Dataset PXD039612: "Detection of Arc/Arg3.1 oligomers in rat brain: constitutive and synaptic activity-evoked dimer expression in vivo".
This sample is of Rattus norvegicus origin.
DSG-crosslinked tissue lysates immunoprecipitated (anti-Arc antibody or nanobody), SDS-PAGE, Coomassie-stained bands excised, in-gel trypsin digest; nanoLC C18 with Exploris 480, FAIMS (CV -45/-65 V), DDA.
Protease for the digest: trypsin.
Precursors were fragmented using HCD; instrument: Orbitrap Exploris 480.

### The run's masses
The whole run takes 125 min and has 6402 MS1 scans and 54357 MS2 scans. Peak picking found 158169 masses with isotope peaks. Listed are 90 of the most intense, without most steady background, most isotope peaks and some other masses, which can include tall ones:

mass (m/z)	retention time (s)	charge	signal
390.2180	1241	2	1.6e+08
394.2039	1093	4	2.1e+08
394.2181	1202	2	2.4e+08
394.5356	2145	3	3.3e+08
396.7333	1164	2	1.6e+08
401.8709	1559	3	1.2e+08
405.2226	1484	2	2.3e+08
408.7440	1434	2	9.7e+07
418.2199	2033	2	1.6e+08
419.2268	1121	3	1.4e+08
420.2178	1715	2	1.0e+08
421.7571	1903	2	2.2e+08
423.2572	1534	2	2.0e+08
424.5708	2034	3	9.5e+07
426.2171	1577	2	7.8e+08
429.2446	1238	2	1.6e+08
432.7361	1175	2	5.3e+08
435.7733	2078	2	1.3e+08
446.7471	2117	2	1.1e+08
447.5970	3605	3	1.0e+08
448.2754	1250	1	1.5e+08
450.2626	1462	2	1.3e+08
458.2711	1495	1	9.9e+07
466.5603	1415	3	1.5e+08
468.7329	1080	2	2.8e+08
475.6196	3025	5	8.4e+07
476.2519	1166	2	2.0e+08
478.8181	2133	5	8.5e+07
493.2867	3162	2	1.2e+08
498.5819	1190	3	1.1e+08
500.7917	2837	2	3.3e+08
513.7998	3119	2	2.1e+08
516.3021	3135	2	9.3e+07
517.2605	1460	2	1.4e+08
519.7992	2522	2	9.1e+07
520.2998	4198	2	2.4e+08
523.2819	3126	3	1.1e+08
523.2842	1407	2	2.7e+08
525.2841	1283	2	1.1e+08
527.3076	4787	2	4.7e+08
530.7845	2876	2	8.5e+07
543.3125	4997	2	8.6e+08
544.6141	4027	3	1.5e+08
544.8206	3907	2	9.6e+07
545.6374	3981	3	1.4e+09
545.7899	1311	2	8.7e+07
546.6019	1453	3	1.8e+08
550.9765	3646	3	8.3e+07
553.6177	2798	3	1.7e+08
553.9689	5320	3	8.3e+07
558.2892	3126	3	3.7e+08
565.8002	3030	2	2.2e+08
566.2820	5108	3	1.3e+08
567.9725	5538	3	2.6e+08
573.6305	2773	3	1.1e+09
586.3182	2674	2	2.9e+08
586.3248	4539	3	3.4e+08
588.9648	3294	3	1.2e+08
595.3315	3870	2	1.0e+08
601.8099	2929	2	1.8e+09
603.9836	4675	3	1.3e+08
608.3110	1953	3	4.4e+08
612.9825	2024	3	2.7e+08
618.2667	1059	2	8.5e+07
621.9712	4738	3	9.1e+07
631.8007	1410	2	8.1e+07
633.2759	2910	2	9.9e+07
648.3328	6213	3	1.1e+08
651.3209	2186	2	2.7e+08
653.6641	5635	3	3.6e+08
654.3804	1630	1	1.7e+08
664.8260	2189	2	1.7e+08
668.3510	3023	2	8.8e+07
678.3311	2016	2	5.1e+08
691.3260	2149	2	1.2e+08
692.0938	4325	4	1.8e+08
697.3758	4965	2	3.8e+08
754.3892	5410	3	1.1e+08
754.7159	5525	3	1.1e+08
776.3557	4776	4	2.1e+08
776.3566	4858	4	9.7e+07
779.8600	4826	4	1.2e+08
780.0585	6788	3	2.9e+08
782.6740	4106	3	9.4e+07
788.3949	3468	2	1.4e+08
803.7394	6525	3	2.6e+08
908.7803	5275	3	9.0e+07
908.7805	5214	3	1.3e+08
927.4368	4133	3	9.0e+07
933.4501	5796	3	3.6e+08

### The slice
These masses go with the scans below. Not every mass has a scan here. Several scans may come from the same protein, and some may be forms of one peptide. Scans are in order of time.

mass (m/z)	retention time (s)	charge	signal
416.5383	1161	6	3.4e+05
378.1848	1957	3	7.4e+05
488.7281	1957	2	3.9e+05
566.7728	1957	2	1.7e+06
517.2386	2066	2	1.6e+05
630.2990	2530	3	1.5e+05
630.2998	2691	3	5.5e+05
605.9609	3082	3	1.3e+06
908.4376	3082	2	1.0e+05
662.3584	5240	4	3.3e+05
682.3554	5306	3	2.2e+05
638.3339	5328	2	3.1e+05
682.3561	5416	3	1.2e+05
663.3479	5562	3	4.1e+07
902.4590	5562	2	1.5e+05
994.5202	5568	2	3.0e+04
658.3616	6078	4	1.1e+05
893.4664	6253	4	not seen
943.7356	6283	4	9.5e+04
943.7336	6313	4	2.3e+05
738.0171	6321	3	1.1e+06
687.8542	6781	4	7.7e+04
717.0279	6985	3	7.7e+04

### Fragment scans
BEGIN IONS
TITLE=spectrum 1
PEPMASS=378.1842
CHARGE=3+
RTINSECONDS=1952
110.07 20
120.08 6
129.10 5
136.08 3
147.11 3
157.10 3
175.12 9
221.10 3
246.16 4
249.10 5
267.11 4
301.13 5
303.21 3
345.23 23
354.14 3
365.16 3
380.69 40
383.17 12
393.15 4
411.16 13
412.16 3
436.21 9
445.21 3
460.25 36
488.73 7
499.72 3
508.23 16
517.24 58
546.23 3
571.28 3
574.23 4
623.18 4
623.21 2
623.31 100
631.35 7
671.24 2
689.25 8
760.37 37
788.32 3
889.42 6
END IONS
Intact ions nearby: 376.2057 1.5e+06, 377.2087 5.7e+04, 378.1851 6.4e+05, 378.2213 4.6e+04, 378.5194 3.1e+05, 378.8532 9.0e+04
Hits: {"VGSEHYDVAR": "very high"}
Protein: ATP synthase F(1) complex catalytic subunit beta, mitochondrial (Atp5f1b, P10719)
Ion assignments: 110.07 [immonium H] | 129.10 [a2] | 136.08 [immonium Y] | 157.10 [b2] | 175.12 [y1] | 246.16 [y2] | 249.10 [internal-EH-H2O] | 267.11 [internal-EH] | 301.13 [internal-HY] | 345.23 [y3] | 354.14 [internal-SEH] | 380.69 [y6^2] | 411.16 [internal-GSEH] | 436.21 [y7-H2O^2] | 445.21 [y7^2] | 460.25 [y4] | 488.73 [y8^2] | 508.23 [y9-H2O^2] | 517.24 [y9^2] | 623.31 [y5] | 760.37 [y6] | 788.32 [b7] | 889.42 [y7]

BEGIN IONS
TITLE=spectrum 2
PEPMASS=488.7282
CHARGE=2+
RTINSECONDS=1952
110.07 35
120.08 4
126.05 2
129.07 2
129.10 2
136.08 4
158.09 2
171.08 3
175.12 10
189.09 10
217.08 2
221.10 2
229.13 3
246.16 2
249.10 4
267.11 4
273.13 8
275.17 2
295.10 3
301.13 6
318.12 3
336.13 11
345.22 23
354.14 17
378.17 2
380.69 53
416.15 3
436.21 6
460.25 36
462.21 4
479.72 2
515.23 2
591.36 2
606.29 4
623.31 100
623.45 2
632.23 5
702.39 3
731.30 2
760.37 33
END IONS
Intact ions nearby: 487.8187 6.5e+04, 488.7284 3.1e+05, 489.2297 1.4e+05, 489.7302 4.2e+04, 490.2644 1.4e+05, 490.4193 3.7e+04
Against scan 1, the neutral mass is about 156.09 Da lighter. The two peak together, so the shorter may have broken off the longer in the ion source. Recurring here: scan 1's y1, y2, y3, y4, y5, y6 and y6^2. Moved by the same mass: that scan's b7 to 632.23 (b5 here).
Hits: {"SEHYDVAR": "very high"}
Protein: ATP synthase F(1) complex catalytic subunit beta, mitochondrial (Atp5f1b, P10719)
Ion assignments: 110.07 [immonium H] | 136.08 [immonium Y] | 158.09 [y1-NH3] | 175.12 [y1] | 189.09 [a2] | 217.08 [b2] | 229.13 [y2-NH3] | 246.16 [y2] | 249.10 [internal-EH-H2O] | 267.11 [internal-EH] | 273.13 [internal-HY-CO] | 301.13 [internal-HY] | 336.13 [b3-H2O] | 345.22 [y3] | 354.14 [b3] | 378.17 [internal-YDV] | 380.69 [y6^2] | 416.15 [internal-HYD] | 436.21 [y7-H2O^2] | 460.25 [y4] | 479.72 [precursor-H2O^2] | 515.23 [internal-HYDV] | 606.29 [y5-NH3] | 623.31 [y5] | 632.23 [b5] | 731.30 [b6] | 760.37 [y6]

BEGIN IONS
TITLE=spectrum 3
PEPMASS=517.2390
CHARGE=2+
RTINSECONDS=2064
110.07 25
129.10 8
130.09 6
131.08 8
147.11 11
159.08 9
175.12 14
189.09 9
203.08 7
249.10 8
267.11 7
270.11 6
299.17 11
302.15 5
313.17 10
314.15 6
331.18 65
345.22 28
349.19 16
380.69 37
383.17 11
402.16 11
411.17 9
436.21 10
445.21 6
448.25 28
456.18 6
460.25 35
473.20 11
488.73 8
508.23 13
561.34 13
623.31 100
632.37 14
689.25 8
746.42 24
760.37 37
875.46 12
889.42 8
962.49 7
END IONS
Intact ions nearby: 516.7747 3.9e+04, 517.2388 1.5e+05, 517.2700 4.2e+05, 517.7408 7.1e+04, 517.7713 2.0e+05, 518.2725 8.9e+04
Relative to scan 2, the neutral mass is about 57.02 Da heavier. The peaks in common include scan 2's y1, y3, y4, y5, y6 and y6^2. Moved by the same mass: scan 2's b3 to 411.17 (b4 here), b5 to 689.25 (b6 here).
Hits: {"GSEHYDVAR": "very high"}
Protein: ATP synthase F(1) complex catalytic subunit beta, mitochondrial (Atp5f1b, P10719)
Ion assignments: 110.07 [immonium H] | 175.12 [y1] | 249.10 [internal-EH-H2O] | 267.11 [internal-EH] | 345.22 [y3] | 380.69 [y6^2] | 383.17 [a4] | 411.17 [b4] | 436.21 [y7-H2O^2] | 445.21 [y7^2] | 460.25 [y4] | 488.73 [y8^2] | 508.23 [precursor-H2O^2] | 623.31 [y5] | 689.25 [b6] | 760.37 [y6] | 889.42 [y7]

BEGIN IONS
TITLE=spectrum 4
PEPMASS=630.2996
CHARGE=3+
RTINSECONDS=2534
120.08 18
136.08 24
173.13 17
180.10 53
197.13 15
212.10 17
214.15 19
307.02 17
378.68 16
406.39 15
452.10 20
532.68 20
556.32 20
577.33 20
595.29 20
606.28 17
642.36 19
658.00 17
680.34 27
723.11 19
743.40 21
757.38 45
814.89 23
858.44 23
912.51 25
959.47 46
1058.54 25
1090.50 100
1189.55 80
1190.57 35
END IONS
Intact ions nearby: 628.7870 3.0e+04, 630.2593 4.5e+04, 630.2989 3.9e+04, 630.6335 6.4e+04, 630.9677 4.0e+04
Hits: {"IM(ox)DPNIVGSEHYD(cam)VAR": "very low"}
Protein: ATP synthase F(1) complex catalytic subunit beta, mitochondrial (Atp5f1b, P10719), if the peptide is right
Ion assignments: 136.08 [immonium Y] | 595.29 [y10^2] | 680.34 [y5] | 757.38 [y13^2] | 814.89 [y14^2] | 1090.50 [y9] | 1189.55 [y10]

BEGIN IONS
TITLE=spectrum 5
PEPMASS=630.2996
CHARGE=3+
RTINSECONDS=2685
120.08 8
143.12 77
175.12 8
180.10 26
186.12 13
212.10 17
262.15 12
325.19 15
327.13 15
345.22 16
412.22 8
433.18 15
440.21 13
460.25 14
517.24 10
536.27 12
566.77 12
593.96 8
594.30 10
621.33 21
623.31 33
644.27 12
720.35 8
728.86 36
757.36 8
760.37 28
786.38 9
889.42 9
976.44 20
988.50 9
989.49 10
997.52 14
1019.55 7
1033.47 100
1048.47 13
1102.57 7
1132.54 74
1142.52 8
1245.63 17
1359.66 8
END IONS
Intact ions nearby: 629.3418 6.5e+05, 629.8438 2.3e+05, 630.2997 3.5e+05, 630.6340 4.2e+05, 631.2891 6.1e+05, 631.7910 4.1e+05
Against scan 1, the neutral mass is about 756.35 Da heavier. The peaks in common include that scan's y1, y3, y4, y5, y6, y7 and y9^2.
Hits: {"(cam)-IM(ox)DPNIVGSEHYDVAR": "high"}
Protein: ATP synthase F(1) complex catalytic subunit beta, mitochondrial (Atp5f1b, P10719)
Ion assignments: 143.12 [a1] | 175.12 [y1] | 212.10 [internal-PN] | 325.19 [internal-PNI] | 327.13 [internal-DPN] | 345.22 [y3] | 433.18 [b3] | 440.21 [internal-DPNI] | 460.25 [y4] | 517.24 [y9^2] | 566.77 [y10^2] | 623.31 [y5] | 644.27 [b5] | 720.35 [y13-NH3^2] | 728.86 [y13^2] | 757.36 [b6] | 760.37 [y6] | 786.38 [y14^2] | 889.42 [y7] | 976.44 [y8] | 1033.47 [y9] | 1132.54 [y10] | 1245.63 [y11] | 1359.66 [y12]

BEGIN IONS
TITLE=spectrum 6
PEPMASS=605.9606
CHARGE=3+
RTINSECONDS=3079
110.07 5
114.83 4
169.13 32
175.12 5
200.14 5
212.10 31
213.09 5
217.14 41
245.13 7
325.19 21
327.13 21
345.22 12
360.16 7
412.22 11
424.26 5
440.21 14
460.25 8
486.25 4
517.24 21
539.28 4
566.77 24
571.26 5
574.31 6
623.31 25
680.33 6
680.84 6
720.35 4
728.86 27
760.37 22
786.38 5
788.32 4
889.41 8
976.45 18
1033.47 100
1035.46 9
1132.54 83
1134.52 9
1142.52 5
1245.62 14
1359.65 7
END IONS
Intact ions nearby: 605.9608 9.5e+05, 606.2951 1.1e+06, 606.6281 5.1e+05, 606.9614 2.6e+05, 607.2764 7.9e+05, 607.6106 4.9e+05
Against scan 5, this peptide measures about 73.02 Da lighter. The peaks in common include scan 5's y9, y9^2, y10, y10^2, y11, y12, y13^2 and y14^2. Shifted by that mass: scan 5's b3 to 360.16, b5 to 571.26.
Hits: {"IMDPNIVGSEHYDVAR": "very high"}
Protein: ATP synthase F(1) complex catalytic subunit beta, mitochondrial (Atp5f1b, P10719)
Ion assignments: 110.07 [immonium H] | 175.12 [y1] | 212.10 [internal-PN] | 213.09 [internal-DP] | 217.14 [a2] | 245.13 [b2] | 325.19 [internal-PNI] | 327.13 [internal-DPN] | 345.22 [y3] | 360.16 [b3] | 424.26 [internal-PNIV] | 440.21 [internal-DPNI] | 460.25 [y4] | 486.25 [y13^3] | 517.24 [y9^2] | 566.77 [y10^2] | 571.26 [b5] | 623.31 [y5] | 680.33 [y12^2] | 680.84 [y12^2 iso1] | 720.35 [y13-NH3^2] | 728.86 [y13^2] | 760.37 [y6] | 786.38 [y14^2] | 889.41 [y7] | 976.45 [y8] | 1033.47 [y9] | 1132.54 [y10] | 1245.62 [y11] | 1359.65 [y12]

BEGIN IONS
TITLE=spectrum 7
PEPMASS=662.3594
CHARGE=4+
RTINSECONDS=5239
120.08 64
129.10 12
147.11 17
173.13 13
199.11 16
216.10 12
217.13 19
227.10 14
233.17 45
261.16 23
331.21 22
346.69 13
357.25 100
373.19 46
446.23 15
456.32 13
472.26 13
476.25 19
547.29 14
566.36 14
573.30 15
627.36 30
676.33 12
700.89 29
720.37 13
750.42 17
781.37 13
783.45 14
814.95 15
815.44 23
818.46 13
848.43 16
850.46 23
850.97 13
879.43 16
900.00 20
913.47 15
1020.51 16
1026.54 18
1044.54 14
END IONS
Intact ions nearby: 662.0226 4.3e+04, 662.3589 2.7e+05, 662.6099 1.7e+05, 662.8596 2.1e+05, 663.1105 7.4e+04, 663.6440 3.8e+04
Hits: {"FLSQPFQVAEVFTGH(cam)M(ox)GKLVPLK": "very low", "FLSQPFQVAEVFTGHM(ox)GK(cam)LVPLK": "very low"}
The doubt is over which residue is modified.
Protein: ATP synthase F(1) complex catalytic subunit beta, mitochondrial (Atp5f1b, P10719), if the peptide is right
Ion assignments, taking the likeliest candidate: 120.08 [immonium F] | 129.10 [y1-H2O] | 147.11 [y1] | 216.10 [internal-SQ] | 233.17 [a2] | 261.16 [b2] | 357.25 [y3] | 373.19 [internal-QPF] | 456.32 [y4] | 476.25 [b4] | 573.30 [b5] | 627.36 [y11^2] | 700.89 [y12^2] | 720.37 [b6] | 750.42 [y13^2] | 814.95 [y14^2] | 818.46 [y15-CH4SO^2] | 848.43 [b7] | 850.46 [y15^2] | 900.00 [y16^2]

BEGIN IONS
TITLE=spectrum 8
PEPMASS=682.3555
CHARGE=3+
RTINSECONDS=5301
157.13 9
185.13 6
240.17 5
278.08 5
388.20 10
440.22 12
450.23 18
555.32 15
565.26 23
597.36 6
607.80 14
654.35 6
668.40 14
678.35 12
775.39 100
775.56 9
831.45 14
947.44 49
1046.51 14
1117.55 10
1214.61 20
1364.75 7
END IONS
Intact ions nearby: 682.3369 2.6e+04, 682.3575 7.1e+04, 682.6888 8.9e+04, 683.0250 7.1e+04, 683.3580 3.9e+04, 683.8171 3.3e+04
Hits: {"AIAELGIYPAVD(cam)PLDSTSR": "high"}
Protein: ATP synthase F(1) complex catalytic subunit beta, mitochondrial (Atp5f1b, P10719)
Ion assignments: 157.13 [a2] | 185.13 [b2] | 388.20 [y7^2] | 440.22 [internal-PAVD(cam)] | 450.23 [y4] | 555.32 [b6] | 565.26 [y5] | 607.80 [y11^2] | 668.40 [b7] | 678.35 [y6] | 775.39 [y7] | 831.45 [b8] | 947.44 [y8] | 1046.51 [y9] | 1117.55 [y10] | 1214.61 [y11]

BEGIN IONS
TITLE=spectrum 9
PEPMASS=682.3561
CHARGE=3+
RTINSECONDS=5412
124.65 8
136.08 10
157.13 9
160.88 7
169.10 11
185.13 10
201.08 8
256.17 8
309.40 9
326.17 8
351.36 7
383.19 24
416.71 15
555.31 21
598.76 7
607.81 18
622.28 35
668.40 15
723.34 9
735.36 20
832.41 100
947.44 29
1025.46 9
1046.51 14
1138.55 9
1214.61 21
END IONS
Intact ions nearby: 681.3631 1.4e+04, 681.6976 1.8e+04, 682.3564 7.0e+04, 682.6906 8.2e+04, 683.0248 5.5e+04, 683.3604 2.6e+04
Same precursor as scan 8, but 2 min later. A modification may sit on another residue here, which would move the fragments between the two sites. The peaks in common include scan 8's b2, b6, b7, y8, y9, y11 and y11^2.
Hits: {"AIAELGIYPAVDPLD(cam)STSR": "moderate"}
Protein: ATP synthase F(1) complex catalytic subunit beta, mitochondrial (Atp5f1b, P10719), if the peptide is right
Ion assignments: 136.08 [immonium Y] | 157.13 [a2] | 169.10 [internal-PA] | 185.13 [b2] | 201.08 [internal-AE] | 256.17 [b3] | 326.17 [internal-DPL] | 383.19 [internal-PLD(cam)] | 416.71 [y7^2] | 555.31 [b6] | 607.81 [y11^2] | 622.28 [y5] | 668.40 [b7] | 735.36 [y6] | 832.41 [y7] | 947.44 [y8] | 1046.51 [y9] | 1214.61 [y11]

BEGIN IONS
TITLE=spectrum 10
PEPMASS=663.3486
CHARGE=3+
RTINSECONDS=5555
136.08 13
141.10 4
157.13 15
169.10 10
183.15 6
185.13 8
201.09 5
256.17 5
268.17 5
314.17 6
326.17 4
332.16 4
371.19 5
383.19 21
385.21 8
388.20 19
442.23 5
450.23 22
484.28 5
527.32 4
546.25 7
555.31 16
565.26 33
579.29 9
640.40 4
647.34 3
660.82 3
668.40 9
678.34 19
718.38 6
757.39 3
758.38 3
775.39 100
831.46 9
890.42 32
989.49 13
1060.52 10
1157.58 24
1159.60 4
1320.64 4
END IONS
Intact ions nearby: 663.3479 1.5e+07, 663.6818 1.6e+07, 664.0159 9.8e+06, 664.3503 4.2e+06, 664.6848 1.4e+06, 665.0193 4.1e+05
Compared with scan 8, this peptide measures about 57.02 Da lighter. The peaks in common include that scan's b6, b7, b8, y4, y5, y6, y7 and y7^2. Shifted by that mass, divided by the ion's charge: that scan's y8 to 890.42, y9 to 989.49, y10 to 1060.52, y11 to 1157.58, y11^2 to 579.29.
Hits: {"AIAELGIYPAVDPLDSTSR": "very high"}
Protein: ATP synthase F(1) complex catalytic subunit beta, mitochondrial (Atp5f1b, P10719)
Ion assignments: 136.08 [immonium Y] | 141.10 [internal-PA-CO] | 157.13 [a2] | 169.10 [internal-PA] | 185.13 [b2] | 201.09 [internal-AE] | 256.17 [b3] | 268.17 [internal-PAV] | 314.17 [internal-IAE] | 326.17 [internal-DPL] | 332.16 [internal-YPA] | 371.19 [internal-AELG] | 383.19 [internal-PAVD] | 385.21 [b4] | 388.20 [y7^2] | 450.23 [y4] | 527.32 [a6] | 555.31 [b6] | 565.26 [y5] | 579.29 [y11^2] | 640.40 [a7] | 660.82 [y12^2] | 668.40 [b7] | 678.34 [y6] | 757.39 [y7-H2O] | 775.39 [y7] | 831.46 [b8] | 890.42 [y8] | 989.49 [y9] | 1060.52 [y10] | 1157.58 [y11] | 1320.64 [y12]

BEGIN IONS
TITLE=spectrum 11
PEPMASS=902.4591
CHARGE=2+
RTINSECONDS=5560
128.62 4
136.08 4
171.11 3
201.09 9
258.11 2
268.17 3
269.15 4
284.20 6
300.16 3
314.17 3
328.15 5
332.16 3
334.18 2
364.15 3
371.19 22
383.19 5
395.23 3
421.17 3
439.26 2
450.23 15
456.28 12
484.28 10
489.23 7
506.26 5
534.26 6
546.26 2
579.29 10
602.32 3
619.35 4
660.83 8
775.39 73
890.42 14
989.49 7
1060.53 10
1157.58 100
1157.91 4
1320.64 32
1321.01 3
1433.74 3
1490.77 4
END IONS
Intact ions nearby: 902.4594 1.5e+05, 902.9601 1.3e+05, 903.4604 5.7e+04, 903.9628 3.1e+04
Relative to scan 10, the neutral mass is about 184.12 Da lighter. The two peak together, so the shorter may have broken off the longer in the ion source. Recurring here: that scan's y7, y8, y9, y10, y11, y11^2, y12 and y12^2. Shifted by that mass: scan 10's b4 to 201.09 (b2 here), b6 to 371.19 (b4 here), b7 to 484.28 (b5 here).
Hits: {"AELGIYPAVDPLDSTSR": "very high"}
Protein: ATP synthase F(1) complex catalytic subunit beta, mitochondrial (Atp5f1b, P10719)
Ion assignments: 136.08 [immonium Y] | 171.11 [internal-LG] | 201.09 [b2] | 268.17 [internal-PAV] | 284.20 [internal-LGI] | 300.16 [internal-ELG] | 314.17 [b3] | 334.18 [internal-GIY] | 371.19 [b4] | 383.19 [internal-PAVD] | 450.23 [y4] | 456.28 [a5] | 484.28 [b5] | 579.29 [y11^2] | 660.83 [y12^2] | 775.39 [y7] | 890.42 [y8] | 989.49 [y9] | 1060.53 [y10] | 1157.58 [y11] | 1320.64 [y12] | 1433.74 [y13]

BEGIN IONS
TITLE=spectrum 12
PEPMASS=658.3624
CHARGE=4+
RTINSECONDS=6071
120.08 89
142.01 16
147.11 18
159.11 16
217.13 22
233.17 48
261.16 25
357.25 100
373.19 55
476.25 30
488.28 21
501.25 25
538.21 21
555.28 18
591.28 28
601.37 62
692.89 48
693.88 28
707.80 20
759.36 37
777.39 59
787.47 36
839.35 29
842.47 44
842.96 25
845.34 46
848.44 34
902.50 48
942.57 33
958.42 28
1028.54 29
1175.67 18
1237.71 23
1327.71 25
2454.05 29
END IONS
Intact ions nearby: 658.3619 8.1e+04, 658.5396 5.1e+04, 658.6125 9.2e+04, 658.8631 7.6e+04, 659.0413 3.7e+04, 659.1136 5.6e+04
Hits: {"FLSQPFQVAEVFTGHMGK(cam)LVPLK": "very low", "FLSQPFQVAEVFTGHM(cam)GKLVPLK": "very low"}
The doubt is over which residue is modified.
Protein: ATP synthase F(1) complex catalytic subunit beta, mitochondrial (Atp5f1b, P10719), if the peptide is right
Ion assignments, taking the likeliest candidate: 120.08 [immonium F] | 147.11 [y1] | 233.17 [a2] | 261.16 [b2] | 357.25 [y3] | 373.19 [internal-QPF] | 476.25 [b4] | 692.89 [y12^2] | 842.47 [y15^2] | 848.44 [b7] | 942.57 [y8] | 1237.71 [y11]

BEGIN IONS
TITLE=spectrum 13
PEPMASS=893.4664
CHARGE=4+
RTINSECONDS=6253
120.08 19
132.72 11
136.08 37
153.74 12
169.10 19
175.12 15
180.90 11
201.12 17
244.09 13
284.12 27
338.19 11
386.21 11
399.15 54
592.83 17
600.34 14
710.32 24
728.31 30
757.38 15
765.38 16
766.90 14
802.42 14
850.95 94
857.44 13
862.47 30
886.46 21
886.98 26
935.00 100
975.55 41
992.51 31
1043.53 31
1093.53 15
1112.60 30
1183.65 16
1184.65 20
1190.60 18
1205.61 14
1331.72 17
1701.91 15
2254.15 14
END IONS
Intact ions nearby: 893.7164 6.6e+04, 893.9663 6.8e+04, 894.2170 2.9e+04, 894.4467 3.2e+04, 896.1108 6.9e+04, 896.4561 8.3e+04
Hits: {"ITSVQAIYVPADDLTDPAPATTFAHLDATTVLSR": "high"}
Protein: ATP synthase F(1) complex catalytic subunit beta, mitochondrial (Atp5f1b, P10719)
Ion assignments: 120.08 [immonium F] | 136.08 [immonium Y] | 169.10 [internal-PA] | 175.12 [y1] | 201.12 [internal-TV] | 284.12 [internal-PAD] | 399.15 [internal-PADD] | 600.34 [b6] | 766.90 [y14^2] | 802.42 [y15^2] | 850.95 [y16^2] | 862.47 [y8] | 886.46 [y17^2] | 935.00 [y18^2] | 975.55 [b9] | 992.51 [y19^2] | 1112.60 [y10] | 1183.65 [y11] | 1184.65 [y11 iso1] | 1205.61 [y23-H2O^2]

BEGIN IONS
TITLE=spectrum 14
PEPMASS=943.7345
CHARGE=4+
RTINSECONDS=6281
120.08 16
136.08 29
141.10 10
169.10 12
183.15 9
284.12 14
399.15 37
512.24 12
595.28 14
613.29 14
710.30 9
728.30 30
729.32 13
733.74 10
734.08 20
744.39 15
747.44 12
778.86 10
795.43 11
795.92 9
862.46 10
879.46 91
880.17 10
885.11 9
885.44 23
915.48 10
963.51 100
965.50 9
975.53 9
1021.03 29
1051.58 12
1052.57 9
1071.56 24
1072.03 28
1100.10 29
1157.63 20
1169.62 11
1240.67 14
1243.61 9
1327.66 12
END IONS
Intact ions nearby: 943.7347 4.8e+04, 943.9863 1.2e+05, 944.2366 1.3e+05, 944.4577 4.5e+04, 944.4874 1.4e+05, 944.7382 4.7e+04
Hits: {"GSITSVQAIYVPADDLTDPAPATTFAH(cam)LDATTVLSR": "very low"}
Protein: ATP synthase F(1) complex catalytic subunit beta, mitochondrial (Atp5f1b, P10719), if the peptide is right
Ion assignments: 120.08 [immonium F] | 136.08 [immonium Y] | 141.10 [internal-PA-CO] | 169.10 [internal-PA] | 399.15 [internal-PADD] | 512.24 [internal-PADDL] | 613.29 [internal-PADDLT] | 744.39 [b8] | 747.44 [y7] | 795.43 [y14^2] | 862.46 [y8] | 879.46 [y16^2] | 885.11 [y25^3] | 885.44 [y25^3 iso1] | 963.51 [y18^2] | 975.53 [y9] | 1021.03 [y19^2] | 1071.56 [y20^2] | 1169.62 [y10] | 1240.67 [y11]

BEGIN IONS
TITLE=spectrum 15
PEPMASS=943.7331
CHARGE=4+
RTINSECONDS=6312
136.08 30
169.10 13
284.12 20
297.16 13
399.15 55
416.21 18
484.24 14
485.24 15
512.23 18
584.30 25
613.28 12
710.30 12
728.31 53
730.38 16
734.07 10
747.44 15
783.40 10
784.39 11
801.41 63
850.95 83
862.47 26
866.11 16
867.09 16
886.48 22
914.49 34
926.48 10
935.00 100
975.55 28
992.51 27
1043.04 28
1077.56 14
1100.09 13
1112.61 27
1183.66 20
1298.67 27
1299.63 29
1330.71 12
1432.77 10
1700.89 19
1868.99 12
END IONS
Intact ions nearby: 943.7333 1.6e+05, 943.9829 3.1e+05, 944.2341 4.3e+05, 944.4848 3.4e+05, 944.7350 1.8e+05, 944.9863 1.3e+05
Hits: {"(cam)-GSITSVQAIYVPADDLTDPAPATTFAHLDATTVLSR": "very low"}
Protein: ATP synthase F(1) complex catalytic subunit beta, mitochondrial (Atp5f1b, P10719), if the peptide is right
Ion assignments: 136.08 [immonium Y] | 169.10 [internal-PA] | 284.12 [internal-PAD] | 297.16 [b3-H2O] | 399.15 [internal-PADD] | 416.21 [b4] | 485.24 [b5-H2O] | 512.23 [internal-PADDL] | 584.30 [b6-H2O] | 730.38 [b7] | 747.44 [y7] | 783.40 [b8-H2O] | 784.39 [b8-NH3] | 801.41 [b8] | 850.95 [y16^2] | 862.47 [y8] | 866.11 [y25^3] | 886.48 [y17^2] | 914.49 [b9] | 926.48 [y18-NH3^2] | 935.00 [y18^2] | 975.55 [y9] | 992.51 [y19^2] | 1043.04 [y20^2] | 1077.56 [b10] | 1112.61 [y10] | 1183.66 [y11] | 1298.67 [y25^2] | 1330.71 [y12] | 1700.89 [y16] | 1868.99 [y18]

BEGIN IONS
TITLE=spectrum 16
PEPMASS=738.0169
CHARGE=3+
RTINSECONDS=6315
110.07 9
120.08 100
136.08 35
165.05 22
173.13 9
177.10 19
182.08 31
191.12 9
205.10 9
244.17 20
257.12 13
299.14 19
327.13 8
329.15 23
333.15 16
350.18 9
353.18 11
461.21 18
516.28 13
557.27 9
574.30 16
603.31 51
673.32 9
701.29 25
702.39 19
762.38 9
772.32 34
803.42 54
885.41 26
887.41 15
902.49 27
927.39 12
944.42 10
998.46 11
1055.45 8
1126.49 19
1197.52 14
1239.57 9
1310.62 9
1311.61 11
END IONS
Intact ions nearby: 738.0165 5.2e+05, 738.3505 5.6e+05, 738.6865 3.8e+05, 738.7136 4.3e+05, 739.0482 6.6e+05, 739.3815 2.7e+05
Hits: {"GFQQILAGDYDHLPEQAFY": "high"}
Protein: ATP synthase F(1) complex catalytic subunit beta, mitochondrial (Atp5f1b, P10719)
Ion assignments: 110.07 [immonium H] | 120.08 [immonium F] | 136.08 [immonium Y] | 177.10 [a2] | 182.08 [y1] | 205.10 [b2] | 329.15 [y2] | 333.15 [b3] | 461.21 [b4] | 557.27 [b5-NH3] | 574.30 [b5] | 673.32 [b12^2]

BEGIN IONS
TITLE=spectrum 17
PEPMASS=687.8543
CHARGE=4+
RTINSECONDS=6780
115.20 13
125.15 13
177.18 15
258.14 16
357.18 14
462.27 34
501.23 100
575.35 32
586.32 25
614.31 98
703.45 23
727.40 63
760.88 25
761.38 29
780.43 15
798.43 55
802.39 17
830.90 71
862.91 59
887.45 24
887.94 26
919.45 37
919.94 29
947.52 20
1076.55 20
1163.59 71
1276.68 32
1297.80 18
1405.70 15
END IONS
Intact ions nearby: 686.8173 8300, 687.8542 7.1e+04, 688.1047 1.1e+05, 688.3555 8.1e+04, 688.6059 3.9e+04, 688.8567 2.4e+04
Hits: {"(cam)-SLQDIIAILGM(ox)DELSEEDKLTVSR": "moderate"}
Protein: ATP synthase F(1) complex catalytic subunit beta, mitochondrial (Atp5f1b, P10719), if the peptide is right
Ion assignments: 258.14 [b2] | 462.27 [y4] | 501.23 [b4] | 575.35 [y5] | 614.31 [b5] | 703.45 [y6] | 727.40 [b6] | 760.88 [y13^2] | 761.38 [y13^2 iso1] | 780.43 [b7-H2O] | 798.43 [b7] | 830.90 [y15-CH4SO^2] | 862.91 [y15^2] | 887.45 [y16-CH4SO^2] | 919.45 [y16^2] | 947.52 [y8] | 1076.55 [y9] | 1163.59 [y10] | 1276.68 [y11] | 1405.70 [y12]

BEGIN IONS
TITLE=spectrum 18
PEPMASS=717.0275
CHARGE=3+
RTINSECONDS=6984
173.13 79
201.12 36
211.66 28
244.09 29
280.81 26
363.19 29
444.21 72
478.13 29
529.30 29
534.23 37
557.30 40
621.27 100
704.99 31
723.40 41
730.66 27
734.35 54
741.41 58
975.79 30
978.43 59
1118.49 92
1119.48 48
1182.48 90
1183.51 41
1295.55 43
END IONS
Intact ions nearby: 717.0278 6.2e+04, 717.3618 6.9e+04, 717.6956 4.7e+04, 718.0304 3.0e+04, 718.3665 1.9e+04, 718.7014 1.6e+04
Hits: {"SLQDIIAILGM(ox)DELSEED(me)K": "very low", "SLQDIIAILGM(ox)DELSE(me)EDK": "very low", "SLQDIIAILGM(ox)DELSEE(me)DK": "very low"}
The doubt is over which residue is modified.
Protein: ATP synthase F(1) complex catalytic subunit beta, mitochondrial (Atp5f1b, P10719)
Ion assignments, taking the likeliest candidate: 173.13 [a2] | 201.12 [b2] | 244.09 [internal-QD] | 444.21 [b4] | 529.30 [a5] | 557.30 [b5] | 621.27 [y5] | 723.40 [b7-H2O] | 734.35 [y6] | 741.41 [b7] | 978.43 [y8] | 1182.48 [y10] | 1295.55 [y11]

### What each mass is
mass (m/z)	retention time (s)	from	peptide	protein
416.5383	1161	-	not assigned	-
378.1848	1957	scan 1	VGSEHYDVAR	Atp5f1b
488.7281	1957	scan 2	SEHYDVAR	Atp5f1b
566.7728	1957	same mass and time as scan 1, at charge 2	VGSEHYDVAR	Atp5f1b
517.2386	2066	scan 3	GSEHYDVAR	Atp5f1b
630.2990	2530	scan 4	IM(ox)DPNIVGSEHYD(cam)VAR (only a guess)	Atp5f1b, if the peptide is right
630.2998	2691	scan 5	(cam)-IM(ox)DPNIVGSEHYDVAR	Atp5f1b
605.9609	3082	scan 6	IMDPNIVGSEHYDVAR	Atp5f1b
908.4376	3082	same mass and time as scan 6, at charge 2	IMDPNIVGSEHYDVAR	Atp5f1b
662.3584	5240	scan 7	FLSQPFQVAEVFTGH(cam)M(ox)GKLVPLK (only a guess)	Atp5f1b, if the peptide is right
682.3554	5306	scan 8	AIAELGIYPAVD(cam)PLDSTSR	Atp5f1b
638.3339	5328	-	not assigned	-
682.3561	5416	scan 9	AIAELGIYPAVDPLD(cam)STSR (uncertain)	Atp5f1b, if the peptide is right
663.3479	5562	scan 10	AIAELGIYPAVDPLDSTSR	Atp5f1b
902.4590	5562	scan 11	AELGIYPAVDPLDSTSR	Atp5f1b
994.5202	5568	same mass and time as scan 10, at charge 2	AIAELGIYPAVDPLDSTSR	Atp5f1b
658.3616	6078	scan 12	FLSQPFQVAEVFTGHMGK(cam)LVPLK (only a guess)	Atp5f1b, if the peptide is right
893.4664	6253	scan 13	ITSVQAIYVPADDLTDPAPATTFAHLDATTVLSR	Atp5f1b
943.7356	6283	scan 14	GSITSVQAIYVPADDLTDPAPATTFAH(cam)LDATTVLSR (only a guess)	Atp5f1b, if the peptide is right
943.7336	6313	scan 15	(cam)-GSITSVQAIYVPADDLTDPAPATTFAHLDATTVLSR (only a guess)	Atp5f1b, if the peptide is right
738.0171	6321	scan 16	GFQQILAGDYDHLPEQAFY	Atp5f1b
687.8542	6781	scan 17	(cam)-SLQDIIAILGM(ox)DELSEEDKLTVSR (uncertain)	Atp5f1b, if the peptide is right
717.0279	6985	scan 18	SLQDIIAILGM(ox)DELSEED(me)K (site uncertain)	Atp5f1b

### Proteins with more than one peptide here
- Scans 1, 2, 3, 5, 6, 8, 10, 11, 13, 16 and 18: 9 peptides of ATP synthase F(1) complex catalytic subunit beta, mitochondrial (Atp5f1b, P10719). These scans cover residues 354-422, 433-451 and 490-508 of its 529 residues. Scans 4, 7, 9, 12, 14, 15 and 17 may belong here too.